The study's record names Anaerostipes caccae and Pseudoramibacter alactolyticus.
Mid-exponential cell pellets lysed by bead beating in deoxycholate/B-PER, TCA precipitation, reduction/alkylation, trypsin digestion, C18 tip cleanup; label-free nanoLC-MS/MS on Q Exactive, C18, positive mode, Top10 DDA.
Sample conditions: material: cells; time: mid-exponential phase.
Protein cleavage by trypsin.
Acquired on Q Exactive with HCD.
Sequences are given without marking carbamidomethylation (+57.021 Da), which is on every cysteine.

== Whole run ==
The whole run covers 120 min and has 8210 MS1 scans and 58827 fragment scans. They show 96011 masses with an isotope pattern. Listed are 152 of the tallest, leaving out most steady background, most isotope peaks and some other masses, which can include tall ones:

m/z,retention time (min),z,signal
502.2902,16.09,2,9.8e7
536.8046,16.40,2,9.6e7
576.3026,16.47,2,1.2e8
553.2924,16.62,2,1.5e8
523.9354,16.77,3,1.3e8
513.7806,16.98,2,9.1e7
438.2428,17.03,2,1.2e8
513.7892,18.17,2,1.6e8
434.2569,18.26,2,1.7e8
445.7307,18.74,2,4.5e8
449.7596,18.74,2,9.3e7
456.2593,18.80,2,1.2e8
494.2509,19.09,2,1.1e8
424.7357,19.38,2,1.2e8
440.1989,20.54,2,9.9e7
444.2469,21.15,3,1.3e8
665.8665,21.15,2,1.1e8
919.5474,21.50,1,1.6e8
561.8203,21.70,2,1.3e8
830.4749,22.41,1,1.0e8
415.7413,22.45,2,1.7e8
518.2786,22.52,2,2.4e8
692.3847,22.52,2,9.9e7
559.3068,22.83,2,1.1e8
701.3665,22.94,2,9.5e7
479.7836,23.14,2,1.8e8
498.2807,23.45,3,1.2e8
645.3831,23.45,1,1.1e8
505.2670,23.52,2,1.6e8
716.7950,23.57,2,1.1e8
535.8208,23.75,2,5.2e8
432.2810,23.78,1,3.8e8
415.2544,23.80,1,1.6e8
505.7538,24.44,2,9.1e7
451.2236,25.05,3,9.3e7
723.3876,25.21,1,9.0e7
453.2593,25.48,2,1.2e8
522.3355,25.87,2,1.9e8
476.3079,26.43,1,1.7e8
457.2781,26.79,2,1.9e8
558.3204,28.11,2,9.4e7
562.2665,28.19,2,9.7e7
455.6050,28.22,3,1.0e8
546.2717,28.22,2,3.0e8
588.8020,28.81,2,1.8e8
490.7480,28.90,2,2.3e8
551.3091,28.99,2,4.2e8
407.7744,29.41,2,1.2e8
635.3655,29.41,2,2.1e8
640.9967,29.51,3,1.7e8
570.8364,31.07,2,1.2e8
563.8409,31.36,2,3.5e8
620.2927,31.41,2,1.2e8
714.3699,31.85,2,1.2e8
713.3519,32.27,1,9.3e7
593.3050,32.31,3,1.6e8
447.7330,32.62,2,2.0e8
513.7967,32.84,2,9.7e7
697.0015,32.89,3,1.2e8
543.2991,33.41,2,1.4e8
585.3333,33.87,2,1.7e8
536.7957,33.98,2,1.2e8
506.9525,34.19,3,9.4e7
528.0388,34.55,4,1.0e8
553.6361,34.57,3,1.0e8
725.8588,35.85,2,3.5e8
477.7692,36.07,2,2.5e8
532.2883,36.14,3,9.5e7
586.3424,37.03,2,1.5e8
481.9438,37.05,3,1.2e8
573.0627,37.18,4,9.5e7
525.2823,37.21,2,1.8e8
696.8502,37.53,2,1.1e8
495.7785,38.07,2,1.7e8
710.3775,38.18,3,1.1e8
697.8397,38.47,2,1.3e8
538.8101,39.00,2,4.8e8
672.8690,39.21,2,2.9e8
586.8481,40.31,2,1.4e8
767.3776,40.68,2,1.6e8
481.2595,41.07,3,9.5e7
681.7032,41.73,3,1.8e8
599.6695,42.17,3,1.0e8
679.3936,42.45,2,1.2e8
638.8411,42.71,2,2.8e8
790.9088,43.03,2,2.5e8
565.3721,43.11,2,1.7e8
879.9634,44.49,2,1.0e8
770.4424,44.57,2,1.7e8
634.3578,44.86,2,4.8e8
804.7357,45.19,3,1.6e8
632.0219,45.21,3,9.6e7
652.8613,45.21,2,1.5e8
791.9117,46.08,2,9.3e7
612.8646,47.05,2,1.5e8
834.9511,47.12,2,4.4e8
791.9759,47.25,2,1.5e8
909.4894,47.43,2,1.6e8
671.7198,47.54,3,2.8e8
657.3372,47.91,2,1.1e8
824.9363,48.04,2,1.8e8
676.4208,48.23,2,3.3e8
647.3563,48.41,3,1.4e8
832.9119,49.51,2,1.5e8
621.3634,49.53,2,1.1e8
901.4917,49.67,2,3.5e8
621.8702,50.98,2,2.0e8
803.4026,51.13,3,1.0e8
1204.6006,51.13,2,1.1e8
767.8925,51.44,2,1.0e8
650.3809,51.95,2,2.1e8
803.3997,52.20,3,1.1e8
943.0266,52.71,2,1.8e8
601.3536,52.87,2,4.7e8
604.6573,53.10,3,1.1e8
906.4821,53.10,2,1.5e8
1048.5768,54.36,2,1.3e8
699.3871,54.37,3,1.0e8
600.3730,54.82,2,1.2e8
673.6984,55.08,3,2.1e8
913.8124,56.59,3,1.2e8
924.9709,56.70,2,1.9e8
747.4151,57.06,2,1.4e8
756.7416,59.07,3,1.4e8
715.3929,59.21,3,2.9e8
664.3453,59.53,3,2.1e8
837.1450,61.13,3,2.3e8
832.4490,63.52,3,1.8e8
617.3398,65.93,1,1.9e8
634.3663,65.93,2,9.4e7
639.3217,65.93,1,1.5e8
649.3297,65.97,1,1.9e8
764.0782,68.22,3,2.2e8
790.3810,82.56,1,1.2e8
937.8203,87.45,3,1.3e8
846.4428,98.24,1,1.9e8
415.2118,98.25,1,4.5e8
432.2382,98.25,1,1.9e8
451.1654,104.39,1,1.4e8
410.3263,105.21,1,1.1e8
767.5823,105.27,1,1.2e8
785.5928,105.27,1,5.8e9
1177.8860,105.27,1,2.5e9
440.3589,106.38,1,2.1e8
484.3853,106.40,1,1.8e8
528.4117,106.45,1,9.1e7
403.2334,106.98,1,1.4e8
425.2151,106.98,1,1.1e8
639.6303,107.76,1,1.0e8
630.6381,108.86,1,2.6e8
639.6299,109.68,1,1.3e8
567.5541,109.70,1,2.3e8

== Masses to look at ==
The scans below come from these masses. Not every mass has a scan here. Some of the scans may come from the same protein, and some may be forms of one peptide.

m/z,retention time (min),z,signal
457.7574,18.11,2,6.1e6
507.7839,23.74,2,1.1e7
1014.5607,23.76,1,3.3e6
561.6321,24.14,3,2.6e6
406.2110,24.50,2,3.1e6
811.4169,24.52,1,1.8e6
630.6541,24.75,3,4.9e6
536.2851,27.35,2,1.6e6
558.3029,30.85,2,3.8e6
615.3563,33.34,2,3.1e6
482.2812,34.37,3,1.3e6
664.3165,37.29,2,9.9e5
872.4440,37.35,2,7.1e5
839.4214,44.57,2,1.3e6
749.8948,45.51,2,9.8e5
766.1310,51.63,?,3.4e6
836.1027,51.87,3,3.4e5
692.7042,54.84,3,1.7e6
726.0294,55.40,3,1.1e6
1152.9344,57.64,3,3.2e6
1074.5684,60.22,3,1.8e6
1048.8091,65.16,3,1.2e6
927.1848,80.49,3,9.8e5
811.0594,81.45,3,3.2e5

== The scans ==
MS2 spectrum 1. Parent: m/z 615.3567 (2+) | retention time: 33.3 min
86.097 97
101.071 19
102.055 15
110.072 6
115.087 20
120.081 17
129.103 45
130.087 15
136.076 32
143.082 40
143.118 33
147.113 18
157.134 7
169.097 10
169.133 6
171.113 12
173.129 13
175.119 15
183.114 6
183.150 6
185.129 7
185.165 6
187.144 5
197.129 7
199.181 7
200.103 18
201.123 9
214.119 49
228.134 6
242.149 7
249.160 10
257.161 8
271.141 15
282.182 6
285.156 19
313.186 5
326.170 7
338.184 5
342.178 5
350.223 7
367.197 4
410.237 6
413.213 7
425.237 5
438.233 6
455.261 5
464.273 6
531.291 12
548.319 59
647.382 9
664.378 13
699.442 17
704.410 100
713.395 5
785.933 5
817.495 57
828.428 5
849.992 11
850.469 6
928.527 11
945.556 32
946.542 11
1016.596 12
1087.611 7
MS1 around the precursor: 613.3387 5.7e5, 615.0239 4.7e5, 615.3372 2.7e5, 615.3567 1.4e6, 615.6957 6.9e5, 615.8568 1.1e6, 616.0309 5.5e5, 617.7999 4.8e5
ID: AAAAQLGVPLYR
Est. probability: 99%
Fragment matches: 86.097 (imm L/I); 101.071 (imm Q); 115.087 (a2); 136.076 (imm Y); 143.082 (b2); 143.118 (LG-CO internal); 169.133 (VP-CO internal); 171.113 (LG internal); 175.119 (y1); 197.129 (VP internal); 200.103 (AQ internal); 214.119 (b3); 242.149 (QL internal); 257.161 (a4); 271.141 (AAQ internal); 285.156 (b4); 313.186 (AQL internal); 338.184 (y2); 342.178 (AAAQ internal); 413.213 (b5); 531.291 (y4-NH3); 548.319 (y4); 647.382 (y5); 664.378 (b8-H2O); 704.410 (y6); 817.495 (y7); 928.527 (y8-NH3); 945.556 (y8); 1016.596 (y9)

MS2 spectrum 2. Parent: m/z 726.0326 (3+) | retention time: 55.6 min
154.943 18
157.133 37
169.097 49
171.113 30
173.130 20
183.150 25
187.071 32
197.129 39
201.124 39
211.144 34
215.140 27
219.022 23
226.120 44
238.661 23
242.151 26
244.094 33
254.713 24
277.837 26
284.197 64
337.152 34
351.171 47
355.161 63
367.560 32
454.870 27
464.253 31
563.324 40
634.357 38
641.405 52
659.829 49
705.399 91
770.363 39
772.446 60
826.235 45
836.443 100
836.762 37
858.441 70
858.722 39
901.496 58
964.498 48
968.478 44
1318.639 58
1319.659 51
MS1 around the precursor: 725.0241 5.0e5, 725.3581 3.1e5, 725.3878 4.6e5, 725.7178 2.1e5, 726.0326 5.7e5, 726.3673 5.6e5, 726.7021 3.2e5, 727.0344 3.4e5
ID: GILMQDTVPAGEGAMAAVLGM[+15.9949]K
Est. probability: 90%
Fragment matches: 171.113 (b2); 226.120 (PAG internal); 242.151 (AAV internal); 244.094 (GEG internal); 284.197 (b3); 351.171 (y3); 355.161 (PAGE internal); 464.253 (y4); 563.324 (y5); 634.357 (y6); 659.829 (y14^2+); 705.399 (y7); 836.443 (y8); 858.441 (b8); 964.498 (y10); 1318.639 (y14)

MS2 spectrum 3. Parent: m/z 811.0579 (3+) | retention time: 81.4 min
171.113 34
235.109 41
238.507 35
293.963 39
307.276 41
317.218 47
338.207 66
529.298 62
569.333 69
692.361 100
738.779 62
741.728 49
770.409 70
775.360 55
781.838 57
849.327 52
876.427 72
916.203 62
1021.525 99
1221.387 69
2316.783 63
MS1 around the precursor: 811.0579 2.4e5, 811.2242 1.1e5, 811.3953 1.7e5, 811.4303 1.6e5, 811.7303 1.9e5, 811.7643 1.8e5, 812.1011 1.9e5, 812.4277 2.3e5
ID: DFLEQQLDCIFTDIYPDAVK as its M+1 isotope
Est. probability: 60%
Fragment matches: 235.109 (a2); 317.218 (y3); 529.298 (y5); 692.361 (y6); 1021.525 (y9)

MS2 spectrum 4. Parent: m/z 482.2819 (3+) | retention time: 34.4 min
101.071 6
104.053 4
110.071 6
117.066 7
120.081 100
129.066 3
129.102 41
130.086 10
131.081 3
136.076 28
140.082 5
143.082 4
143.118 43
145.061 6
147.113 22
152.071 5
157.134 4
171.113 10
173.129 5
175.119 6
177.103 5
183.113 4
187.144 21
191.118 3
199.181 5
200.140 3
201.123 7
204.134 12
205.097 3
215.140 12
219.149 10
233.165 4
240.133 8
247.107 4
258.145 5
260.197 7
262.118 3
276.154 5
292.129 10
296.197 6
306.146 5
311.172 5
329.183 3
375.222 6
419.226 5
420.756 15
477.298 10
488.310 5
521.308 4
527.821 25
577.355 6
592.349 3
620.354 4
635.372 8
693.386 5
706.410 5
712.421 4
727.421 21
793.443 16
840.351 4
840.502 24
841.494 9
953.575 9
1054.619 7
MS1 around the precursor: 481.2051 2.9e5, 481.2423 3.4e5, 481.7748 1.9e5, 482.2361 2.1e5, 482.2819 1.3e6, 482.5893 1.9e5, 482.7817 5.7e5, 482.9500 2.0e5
ID: SGFVTLIGRPNVGK
Est. probability: 99%
Fragment matches: 117.066 (a2); 120.081 (imm F); 129.102 (y1-H2O); 130.086 (y1-NH3); 143.118 (IG-CO internal); 145.061 (b2); 147.113 (y1); 171.113 (IG internal); 173.129 (VT-CO internal); 177.103 (GF-CO internal); 183.113 (VT-H2O internal); 187.144 (TL-CO internal); 201.123 (VT internal); 204.134 (y2); 205.097 (GF internal); 215.140 (TL internal); 292.129 (b3); 311.172 (PNV internal); 420.756 (y8^2+); 477.298 (y9^2+); 527.821 (y10^2+); 577.355 (y11^2+); 727.421 (y7); 840.502 (y8)

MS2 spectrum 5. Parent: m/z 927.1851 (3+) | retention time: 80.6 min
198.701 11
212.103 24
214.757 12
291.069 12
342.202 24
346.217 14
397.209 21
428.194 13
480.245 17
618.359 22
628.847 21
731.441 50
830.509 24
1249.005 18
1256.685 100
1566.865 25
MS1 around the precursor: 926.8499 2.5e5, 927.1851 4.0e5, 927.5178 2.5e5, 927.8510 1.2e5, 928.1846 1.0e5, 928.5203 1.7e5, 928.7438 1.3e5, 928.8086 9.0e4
ID: EVLFPLADIITPNVPEAEVLSGVSIR as its M+1 isotope
Est. probability: 60%
Fragment matches: 212.103 (PN internal); 342.202 (b3); 397.209 (PLAD internal); 618.359 (y6); 628.847 (y12^2+); 731.441 (y7); 830.509 (y8); 1256.685 (y12)

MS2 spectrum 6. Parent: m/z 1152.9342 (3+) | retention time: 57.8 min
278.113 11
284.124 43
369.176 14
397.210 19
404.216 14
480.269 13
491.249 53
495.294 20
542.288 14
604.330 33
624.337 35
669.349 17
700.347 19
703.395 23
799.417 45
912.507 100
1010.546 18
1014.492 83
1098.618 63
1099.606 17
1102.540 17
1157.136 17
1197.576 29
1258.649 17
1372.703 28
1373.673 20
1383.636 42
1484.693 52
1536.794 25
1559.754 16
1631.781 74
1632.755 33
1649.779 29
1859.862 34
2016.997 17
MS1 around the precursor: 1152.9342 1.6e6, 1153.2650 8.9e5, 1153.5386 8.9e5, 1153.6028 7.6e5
ID: KEEIEAVLPGVDGVVSIANYNCPGQIVISGEAK as its M+1 isotope
Est. probability: 85%
Fragment matches: 278.113 (NY internal); 369.176 (b3-H2O); 404.216 (y4); 491.249 (y5); 495.294 (PGQIV internal); 604.330 (y6); 669.349 (b13^2+); 700.347 (b6); 703.395 (y7); 799.417 (b7); 912.507 (b8); 1098.618 (y11); 1258.649 (y12); 1372.703 (y13); 1631.781 (y15-H2O); 1632.755 (y15-NH3); 1649.779 (y15)

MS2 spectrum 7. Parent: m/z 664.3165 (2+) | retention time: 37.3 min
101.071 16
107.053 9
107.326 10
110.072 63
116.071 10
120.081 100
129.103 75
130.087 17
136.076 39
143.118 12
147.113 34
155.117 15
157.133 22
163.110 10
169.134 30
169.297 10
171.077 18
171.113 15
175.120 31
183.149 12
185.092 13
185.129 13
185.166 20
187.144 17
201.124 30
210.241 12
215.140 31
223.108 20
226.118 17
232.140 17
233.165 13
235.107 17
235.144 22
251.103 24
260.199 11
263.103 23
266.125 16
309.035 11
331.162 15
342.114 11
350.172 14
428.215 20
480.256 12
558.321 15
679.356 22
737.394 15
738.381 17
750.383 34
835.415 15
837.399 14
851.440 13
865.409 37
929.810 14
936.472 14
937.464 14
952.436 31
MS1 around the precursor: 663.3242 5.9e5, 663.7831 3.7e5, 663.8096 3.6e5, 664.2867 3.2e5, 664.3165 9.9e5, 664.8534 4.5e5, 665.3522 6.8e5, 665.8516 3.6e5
ID: FDLSDAGNIYGR
Est. probability: 90%
Fragment matches: 120.081 (imm F); 136.076 (imm Y); 175.120 (y1); 232.140 (y2); 235.107 (a2); 263.103 (b2); 679.356 (y6); 750.383 (y7); 865.409 (y8); 952.436 (y9)

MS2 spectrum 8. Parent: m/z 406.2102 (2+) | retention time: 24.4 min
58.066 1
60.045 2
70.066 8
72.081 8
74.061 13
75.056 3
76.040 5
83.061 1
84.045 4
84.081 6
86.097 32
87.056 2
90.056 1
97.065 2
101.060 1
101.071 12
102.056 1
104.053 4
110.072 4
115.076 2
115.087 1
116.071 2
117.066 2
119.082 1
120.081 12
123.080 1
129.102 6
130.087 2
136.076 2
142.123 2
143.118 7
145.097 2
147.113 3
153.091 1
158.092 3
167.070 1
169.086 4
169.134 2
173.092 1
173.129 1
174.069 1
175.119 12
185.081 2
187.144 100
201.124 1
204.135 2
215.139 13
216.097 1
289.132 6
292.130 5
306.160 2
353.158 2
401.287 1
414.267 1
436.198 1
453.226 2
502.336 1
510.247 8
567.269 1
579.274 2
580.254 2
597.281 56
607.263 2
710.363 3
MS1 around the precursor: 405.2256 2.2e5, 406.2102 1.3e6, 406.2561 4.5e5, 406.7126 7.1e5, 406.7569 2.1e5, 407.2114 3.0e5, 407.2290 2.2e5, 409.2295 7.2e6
ID: TLSGFMR
Est. probability: 99%
Fragment matches: 60.045 (imm S); 74.061 (a1); 86.097 (imm L/I); 104.053 (imm M); 120.081 (imm F); 158.092 (y1-NH3); 173.129 (LS-CO internal); 175.119 (y1); 187.144 (a2); 201.124 (LS internal); 215.139 (b2); 289.132 (y2-NH3); 292.130 (SGF internal); 306.160 (y2); 436.198 (y3-NH3); 453.226 (y3); 510.247 (y4); 579.274 (y5-H2O); 580.254 (y5-NH3); 597.281 (y5); 710.363 (y6)

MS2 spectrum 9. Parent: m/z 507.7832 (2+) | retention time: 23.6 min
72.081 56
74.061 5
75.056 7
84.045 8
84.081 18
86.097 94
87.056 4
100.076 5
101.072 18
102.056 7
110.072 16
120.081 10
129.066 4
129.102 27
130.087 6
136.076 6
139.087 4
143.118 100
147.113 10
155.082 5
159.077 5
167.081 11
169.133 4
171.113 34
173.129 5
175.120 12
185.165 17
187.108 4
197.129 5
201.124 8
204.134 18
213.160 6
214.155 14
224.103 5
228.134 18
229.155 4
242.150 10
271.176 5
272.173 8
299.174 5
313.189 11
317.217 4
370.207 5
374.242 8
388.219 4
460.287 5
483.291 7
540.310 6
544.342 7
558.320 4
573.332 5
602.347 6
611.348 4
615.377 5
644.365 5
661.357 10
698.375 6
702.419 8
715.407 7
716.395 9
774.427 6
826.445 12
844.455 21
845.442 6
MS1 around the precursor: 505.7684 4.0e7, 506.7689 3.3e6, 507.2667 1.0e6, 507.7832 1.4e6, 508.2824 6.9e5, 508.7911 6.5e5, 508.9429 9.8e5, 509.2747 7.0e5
ID: AVEAAADVLR
Est. probability: 99%
Fragment matches: 72.081 (imm V); 84.045 (imm E-H2O); 86.097 (imm L/I); 102.056 (imm E); 143.118 (a2); 171.113 (b2); 175.120 (y1); 185.165 (VL-CO internal); 213.160 (VL internal); 271.176 (y2-NH3); 573.332 (y5); 644.365 (y6); 698.375 (y7-NH3); 715.407 (y7); 826.445 (y8-H2O); 844.455 (y8)

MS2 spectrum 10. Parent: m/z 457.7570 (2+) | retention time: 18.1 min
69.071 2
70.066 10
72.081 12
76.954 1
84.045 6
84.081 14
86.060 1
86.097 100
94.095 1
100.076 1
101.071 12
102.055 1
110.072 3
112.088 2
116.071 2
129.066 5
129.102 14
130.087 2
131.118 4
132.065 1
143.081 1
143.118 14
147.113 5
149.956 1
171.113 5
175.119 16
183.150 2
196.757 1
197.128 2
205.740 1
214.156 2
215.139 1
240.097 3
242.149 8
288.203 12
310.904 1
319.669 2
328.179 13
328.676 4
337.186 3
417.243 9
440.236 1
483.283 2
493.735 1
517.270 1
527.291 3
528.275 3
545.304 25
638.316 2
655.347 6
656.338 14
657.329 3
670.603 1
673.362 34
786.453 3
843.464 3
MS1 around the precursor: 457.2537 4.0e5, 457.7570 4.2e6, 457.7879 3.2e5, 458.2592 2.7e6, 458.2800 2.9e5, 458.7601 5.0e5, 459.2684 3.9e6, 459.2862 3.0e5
ID: AGIQQEIR
Est. probability: 99%
Fragment matches: 84.045 (imm E-H2O); 86.097 (imm L/I); 101.071 (a2); 102.055 (imm E); 112.088 (imm R-NH3); 129.066 (b2); 143.118 (GI-CO internal); 171.113 (GI internal); 175.119 (y1); 214.156 (a3); 242.149 (b3); 288.203 (y2); 328.179 (y5-H2O^2+); 337.186 (y5^2+); 417.243 (y3); 527.291 (y4-H2O); 528.275 (y4-NH3); 545.304 (y4); 655.347 (y5-H2O); 656.338 (y5-NH3); 673.362 (y5); 786.453 (y6); 843.464 (y7)

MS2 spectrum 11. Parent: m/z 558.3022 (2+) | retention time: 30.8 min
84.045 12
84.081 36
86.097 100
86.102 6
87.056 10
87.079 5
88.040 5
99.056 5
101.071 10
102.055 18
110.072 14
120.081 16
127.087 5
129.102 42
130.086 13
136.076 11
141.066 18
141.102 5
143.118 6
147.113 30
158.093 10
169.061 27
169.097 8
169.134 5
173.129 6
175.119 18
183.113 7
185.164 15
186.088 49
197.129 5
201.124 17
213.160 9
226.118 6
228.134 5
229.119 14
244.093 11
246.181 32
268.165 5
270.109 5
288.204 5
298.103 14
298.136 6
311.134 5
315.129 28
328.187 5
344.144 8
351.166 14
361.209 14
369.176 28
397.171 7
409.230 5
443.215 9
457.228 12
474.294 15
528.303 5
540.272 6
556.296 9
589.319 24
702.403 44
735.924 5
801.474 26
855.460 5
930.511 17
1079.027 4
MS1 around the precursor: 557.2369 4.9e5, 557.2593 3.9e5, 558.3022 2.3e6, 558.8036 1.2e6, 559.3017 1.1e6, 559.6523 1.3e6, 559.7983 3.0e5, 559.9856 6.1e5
ID: ANEVLDIDVK
Est. probability: 99%
Fragment matches: 84.045 (imm E-H2O); 84.081 (imm K-NH3); 86.097 (imm L/I); 87.056 (imm N); 88.040 (imm D); 102.055 (imm E); 129.102 (y1-H2O); 130.086 (y1-NH3); 147.113 (y1); 158.093 (a2); 169.061 (b2-NH3); 185.164 (VL-CO internal); 186.088 (b2); 201.124 (EV-CO internal); 213.160 (VL internal); 229.119 (EV internal); 244.093 (NE internal); 246.181 (y2); 298.103 (b3-NH3); 315.129 (b3); 328.187 (VLD internal); 344.144 (DID internal); 361.209 (y3); 397.171 (b4-NH3); 443.215 (DIDV internal); 457.228 (EVLD internal); 474.294 (y4); 589.319 (y5); 702.403 (y6); 801.474 (y7); 930.511 (y8)

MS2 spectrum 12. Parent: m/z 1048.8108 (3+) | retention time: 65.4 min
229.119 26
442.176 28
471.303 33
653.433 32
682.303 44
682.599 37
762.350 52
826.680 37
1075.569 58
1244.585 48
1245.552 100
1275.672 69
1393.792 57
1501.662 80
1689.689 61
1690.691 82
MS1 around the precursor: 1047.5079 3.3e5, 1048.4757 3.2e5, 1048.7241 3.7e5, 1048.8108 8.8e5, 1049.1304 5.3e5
ID: IVFM[+15.9949]FPGQGAQYVGMGQEFYDSFEHSR as its M+1 isotope
Est. probability: 55%
Fragment matches: 442.176 (FM[+15.9949]F internal); 762.350 (y6); 1245.552 (y22^2+); 1501.662 (y12); 1689.689 (y14); 1690.691 (y14 M+1)

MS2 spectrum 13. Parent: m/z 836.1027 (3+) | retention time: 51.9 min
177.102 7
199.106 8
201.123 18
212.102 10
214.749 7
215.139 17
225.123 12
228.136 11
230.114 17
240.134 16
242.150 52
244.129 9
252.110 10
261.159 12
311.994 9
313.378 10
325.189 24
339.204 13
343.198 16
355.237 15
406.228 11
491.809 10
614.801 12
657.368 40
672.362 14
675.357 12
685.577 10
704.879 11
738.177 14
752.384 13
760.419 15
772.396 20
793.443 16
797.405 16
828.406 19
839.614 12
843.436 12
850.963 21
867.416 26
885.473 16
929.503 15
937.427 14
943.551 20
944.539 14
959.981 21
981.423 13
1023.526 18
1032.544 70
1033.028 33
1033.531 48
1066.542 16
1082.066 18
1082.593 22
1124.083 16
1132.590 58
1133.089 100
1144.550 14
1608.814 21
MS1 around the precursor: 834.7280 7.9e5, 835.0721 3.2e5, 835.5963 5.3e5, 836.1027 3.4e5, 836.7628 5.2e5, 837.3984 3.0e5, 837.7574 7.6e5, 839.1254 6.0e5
ID: IQTVFTDDRGQIVFLDTPGINR as its M+1 isotope
Est. probability: 90%
Fragment matches: 225.123 (b2-NH3); 242.150 (b2); 325.189 (b3-H2O); 343.198 (b3); 657.368 (y6); 772.396 (y7); 793.443 (y14^2+); 850.963 (y15^2+); 885.473 (y8); 1023.526 (y18-H2O^2+); 1032.544 (y9); 1082.066 (y19^2+); 1124.083 (y20-NH3^2+); 1132.590 (y20^2+); 1133.089 (y20^2+ M+1)

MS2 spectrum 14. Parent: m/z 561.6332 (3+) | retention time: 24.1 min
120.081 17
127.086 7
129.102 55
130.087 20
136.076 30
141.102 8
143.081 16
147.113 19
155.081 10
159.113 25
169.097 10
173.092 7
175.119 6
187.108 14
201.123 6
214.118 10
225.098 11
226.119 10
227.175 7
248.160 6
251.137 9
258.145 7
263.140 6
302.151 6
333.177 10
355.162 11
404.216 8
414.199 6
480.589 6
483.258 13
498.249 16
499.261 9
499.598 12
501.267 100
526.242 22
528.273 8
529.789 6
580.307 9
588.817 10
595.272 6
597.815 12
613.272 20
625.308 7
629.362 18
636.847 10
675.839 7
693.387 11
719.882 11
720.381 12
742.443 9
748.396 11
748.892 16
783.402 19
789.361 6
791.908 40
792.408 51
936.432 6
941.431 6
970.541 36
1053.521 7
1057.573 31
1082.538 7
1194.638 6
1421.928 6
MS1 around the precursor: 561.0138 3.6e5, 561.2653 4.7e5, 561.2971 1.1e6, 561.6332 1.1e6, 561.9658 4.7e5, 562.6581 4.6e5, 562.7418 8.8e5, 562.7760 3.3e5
ID: VSGPFHSPMLKPAGEK as its M+1 isotope
Est. probability: 99%
Fragment matches: 120.081 (imm F); 127.086 (GP-CO internal); 129.102 (y1-H2O); 130.087 (y1-NH3); 147.113 (y1); 155.081 (GP internal); 159.113 (a2); 169.097 (b2-H2O); 187.108 (b2); 225.098 (HS internal); 226.119 (b3-H2O); 251.137 (y5^2+); 258.145 (y2-H2O); 302.151 (GPF internal); 333.177 (y3); 355.162 (PAGE internal); 404.216 (y4); 483.258 (y5-H2O); 499.261 (y14^3+); 499.598 (y14^3+ M+1); 501.267 (y5); 528.273 (y15^3+); 588.817 (y11-H2O^2+); 597.815 (y11^2+); 625.308 (b6); 629.362 (y6); 719.882 (y13^2+); 720.381 (y13^2+ M+1); 742.443 (y7); 748.396 (y14^2+); 748.892 (y14^2+ M+1); 783.402 (y15-NH3^2+); 791.908 (y15^2+); 792.408 (y15^2+ M+1); 970.541 (y9); 1053.521 (b10); 1057.573 (y10); 1194.638 (y11)

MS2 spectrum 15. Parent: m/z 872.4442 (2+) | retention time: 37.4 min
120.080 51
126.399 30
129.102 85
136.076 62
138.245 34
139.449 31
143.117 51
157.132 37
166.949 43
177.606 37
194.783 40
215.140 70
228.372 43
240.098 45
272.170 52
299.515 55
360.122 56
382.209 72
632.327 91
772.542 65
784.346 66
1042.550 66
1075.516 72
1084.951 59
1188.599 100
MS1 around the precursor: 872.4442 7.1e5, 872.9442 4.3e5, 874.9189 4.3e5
ID: QQGIELSNEIKLEDQ
Est. probability: 60%
Fragment matches: 240.098 (b2-NH3); 632.327 (y5); 1075.516 (y9); 1188.599 (y10)

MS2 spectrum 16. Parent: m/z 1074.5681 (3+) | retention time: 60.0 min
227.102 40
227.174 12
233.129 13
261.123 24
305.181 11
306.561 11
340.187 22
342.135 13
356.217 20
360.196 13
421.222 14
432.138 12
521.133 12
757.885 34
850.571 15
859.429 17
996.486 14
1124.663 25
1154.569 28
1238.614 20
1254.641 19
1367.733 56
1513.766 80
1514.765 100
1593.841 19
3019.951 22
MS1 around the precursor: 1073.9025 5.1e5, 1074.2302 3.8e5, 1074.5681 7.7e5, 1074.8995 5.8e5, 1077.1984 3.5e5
ID: LLEVLKDVDVQDPEIPYVSNTTAEFVASK as its M+2 isotope
Est. probability: 90%
Fragment matches: 227.174 (b2); 305.181 (y3); 340.187 (PEI internal); 356.217 (b3); 1124.663 (b10); 1154.569 (y11); 1367.733 (b12); 1513.766 (y14); 1514.765 (y14 M+1); 1593.841 (b14)

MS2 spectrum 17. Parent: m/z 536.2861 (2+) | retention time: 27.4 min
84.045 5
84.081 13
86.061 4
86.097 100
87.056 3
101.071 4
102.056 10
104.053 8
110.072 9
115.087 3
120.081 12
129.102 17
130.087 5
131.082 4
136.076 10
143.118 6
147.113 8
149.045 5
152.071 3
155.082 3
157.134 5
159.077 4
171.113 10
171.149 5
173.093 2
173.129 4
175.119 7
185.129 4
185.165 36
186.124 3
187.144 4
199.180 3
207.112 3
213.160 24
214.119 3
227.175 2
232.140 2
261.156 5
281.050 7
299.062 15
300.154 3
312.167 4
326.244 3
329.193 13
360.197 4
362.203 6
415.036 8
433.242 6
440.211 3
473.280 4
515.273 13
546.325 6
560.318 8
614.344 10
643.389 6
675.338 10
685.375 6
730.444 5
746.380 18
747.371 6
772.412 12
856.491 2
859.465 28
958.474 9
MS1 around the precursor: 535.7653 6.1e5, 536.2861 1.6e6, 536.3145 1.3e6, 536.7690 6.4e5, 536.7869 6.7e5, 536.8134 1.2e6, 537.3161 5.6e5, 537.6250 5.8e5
ID: LGESAVWPGR
Est. probability: 99%
Fragment matches: 84.045 (imm E-H2O); 86.097 (imm L/I); 102.056 (imm E); 143.118 (a2); 171.113 (b2); 175.119 (y1); 232.140 (y2); 300.154 (b3); 312.167 (y3-NH3); 329.193 (y3); 440.211 (b5-H2O); 515.273 (y4); 614.344 (y5); 685.375 (y6); 772.412 (y7); 958.474 (y9)

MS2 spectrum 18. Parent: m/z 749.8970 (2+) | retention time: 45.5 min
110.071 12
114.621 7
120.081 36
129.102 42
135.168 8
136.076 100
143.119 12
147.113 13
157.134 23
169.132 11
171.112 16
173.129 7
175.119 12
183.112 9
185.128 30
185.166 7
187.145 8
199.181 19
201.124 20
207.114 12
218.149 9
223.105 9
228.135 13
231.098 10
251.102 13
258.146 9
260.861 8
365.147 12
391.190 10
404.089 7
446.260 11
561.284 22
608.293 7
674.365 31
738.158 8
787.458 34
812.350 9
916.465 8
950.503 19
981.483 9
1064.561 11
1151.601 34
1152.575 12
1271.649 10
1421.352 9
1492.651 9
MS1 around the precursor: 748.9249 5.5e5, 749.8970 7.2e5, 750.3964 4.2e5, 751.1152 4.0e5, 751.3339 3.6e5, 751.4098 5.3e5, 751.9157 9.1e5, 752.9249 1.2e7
ID: LAYSNYLIDEVAK
Est. probability: 99%
Fragment matches: 129.102 (y1-H2O); 136.076 (imm Y); 143.119 (VA-CO internal); 147.113 (y1); 157.134 (a2); 171.112 (VA internal); 185.128 (b2); 201.124 (y2-NH3); 218.149 (y2); 223.105 (YS-CO internal); 251.102 (YS internal); 365.147 (YSN internal); 446.260 (y4); 561.284 (y5); 674.365 (y6); 787.458 (y7); 950.503 (y8); 1064.561 (y9); 1151.601 (y10)

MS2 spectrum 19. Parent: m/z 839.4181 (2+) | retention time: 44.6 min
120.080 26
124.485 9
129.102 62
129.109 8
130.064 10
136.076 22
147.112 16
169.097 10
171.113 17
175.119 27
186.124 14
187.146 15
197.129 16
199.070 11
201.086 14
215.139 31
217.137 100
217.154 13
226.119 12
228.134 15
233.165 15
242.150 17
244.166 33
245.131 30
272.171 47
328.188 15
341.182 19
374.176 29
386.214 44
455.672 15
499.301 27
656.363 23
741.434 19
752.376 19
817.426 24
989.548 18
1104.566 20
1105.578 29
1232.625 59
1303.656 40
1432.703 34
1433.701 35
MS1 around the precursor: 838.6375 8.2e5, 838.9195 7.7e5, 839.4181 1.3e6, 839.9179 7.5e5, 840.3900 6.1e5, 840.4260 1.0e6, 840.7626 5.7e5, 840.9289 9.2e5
ID: MIEAGADTFIEIGPGR as its M+1 isotope
Est. probability: 99%
Fragment matches: 120.080 (imm F); 171.113 (IG internal); 175.119 (y1); 201.086 (EA internal); 217.137 (a2); 245.131 (b2); 374.176 (b3); 386.214 (y4); 499.301 (y5); 741.434 (y7); 989.548 (y9); 1104.566 (y10); 1105.578 (y10 M+1); 1232.625 (y12); 1303.656 (y13); 1432.703 (y14); 1433.701 (y14 M+1)

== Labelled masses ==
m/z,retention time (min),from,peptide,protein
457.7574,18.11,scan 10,AGIQQEIR,rpsU
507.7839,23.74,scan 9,AVEAAADVLR,fabD
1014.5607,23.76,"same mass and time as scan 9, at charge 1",AVEAAADVLR,fabD
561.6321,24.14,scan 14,VSGPFHSPMLKPAGEK as its M+1 isotope,fabD
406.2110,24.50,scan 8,TLSGFMR,fabD
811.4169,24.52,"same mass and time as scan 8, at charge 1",TLSGFMR,fabD
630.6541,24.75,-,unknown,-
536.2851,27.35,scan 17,LGESAVWPGR,eno
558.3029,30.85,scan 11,ANEVLDIDVK,fabD
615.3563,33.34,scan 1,AAAAQLGVPLYR,eno
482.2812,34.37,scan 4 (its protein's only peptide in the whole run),SGFVTLIGRPNVGK,era (rests on one peptide)
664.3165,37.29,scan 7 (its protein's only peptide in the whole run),FDLSDAGNIYGR,O-acetylhomoserine aminocarboxypropyltransferase/cysteine synthase (B0MEJ8) (rests on one peptide)
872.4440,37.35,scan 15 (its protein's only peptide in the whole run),QQGIELSNEIKLEDQ (uncertain),"srlA, if the peptide is right (rests on one peptide)"
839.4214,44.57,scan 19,MIEAGADTFIEIGPGR as its M+1 isotope,fabD
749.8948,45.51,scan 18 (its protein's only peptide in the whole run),LAYSNYLIDEVAK,Sugar-binding domain protein (B0MIG4) (rests on one peptide)
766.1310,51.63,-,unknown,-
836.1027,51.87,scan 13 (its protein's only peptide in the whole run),IQTVFTDDRGQIVFLDTPGINR as its M+1 isotope,era (rests on one peptide)
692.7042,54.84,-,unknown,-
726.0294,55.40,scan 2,GILMQDTVPAGEGAMAAVLGM[+15.9949]K,fabD
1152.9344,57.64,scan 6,KEEIEAVLPGVDGVVSIANYNCPGQIVISGEAK as its M+1 isotope,fabD
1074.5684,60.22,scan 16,LLEVLKDVDVQDPEIPYVSNTTAEFVASK as its M+2 isotope,fabD
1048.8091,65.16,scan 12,IVFM[+15.9949]FPGQGAQYVGMGQEFYDSFEHSR as its M+1 isotope (uncertain),"fabD, if the peptide is right"
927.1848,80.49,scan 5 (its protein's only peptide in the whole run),EVLFPLADIITPNVPEAEVLSGVSIR as its M+1 isotope (uncertain),"thiD, if the peptide is right (rests on one peptide)"
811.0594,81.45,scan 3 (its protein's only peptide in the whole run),DFLEQQLDCIFTDIYPDAVK as its M+1 isotope (uncertain),"thiD, if the peptide is right (rests on one peptide)"

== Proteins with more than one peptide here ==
- Scans 1 and 17: 2 peptides of Enolase (eno, E6MHG6, Pseudoramibacter alactolyticus). These scans cover residues 127-138 and 421-430 of its 432 residues.
- Scans 2, 6, 8, 9, 11, 14, 16 and 19: 8 peptides of Malonyl CoA-acyl carrier protein transacylase (fabD, B0MI40, Anaerostipes caccae). These scans cover residues 47-56, 127-191, 203-247 and 271-293 of its 319 residues. Scan 12 may belong here too.
- Scans 4 and 13: 2 peptides of GTPase Era (era, B0MGH8, Anaerostipes caccae). These scans cover residues 7-20 and 46-67 of its 301 residues.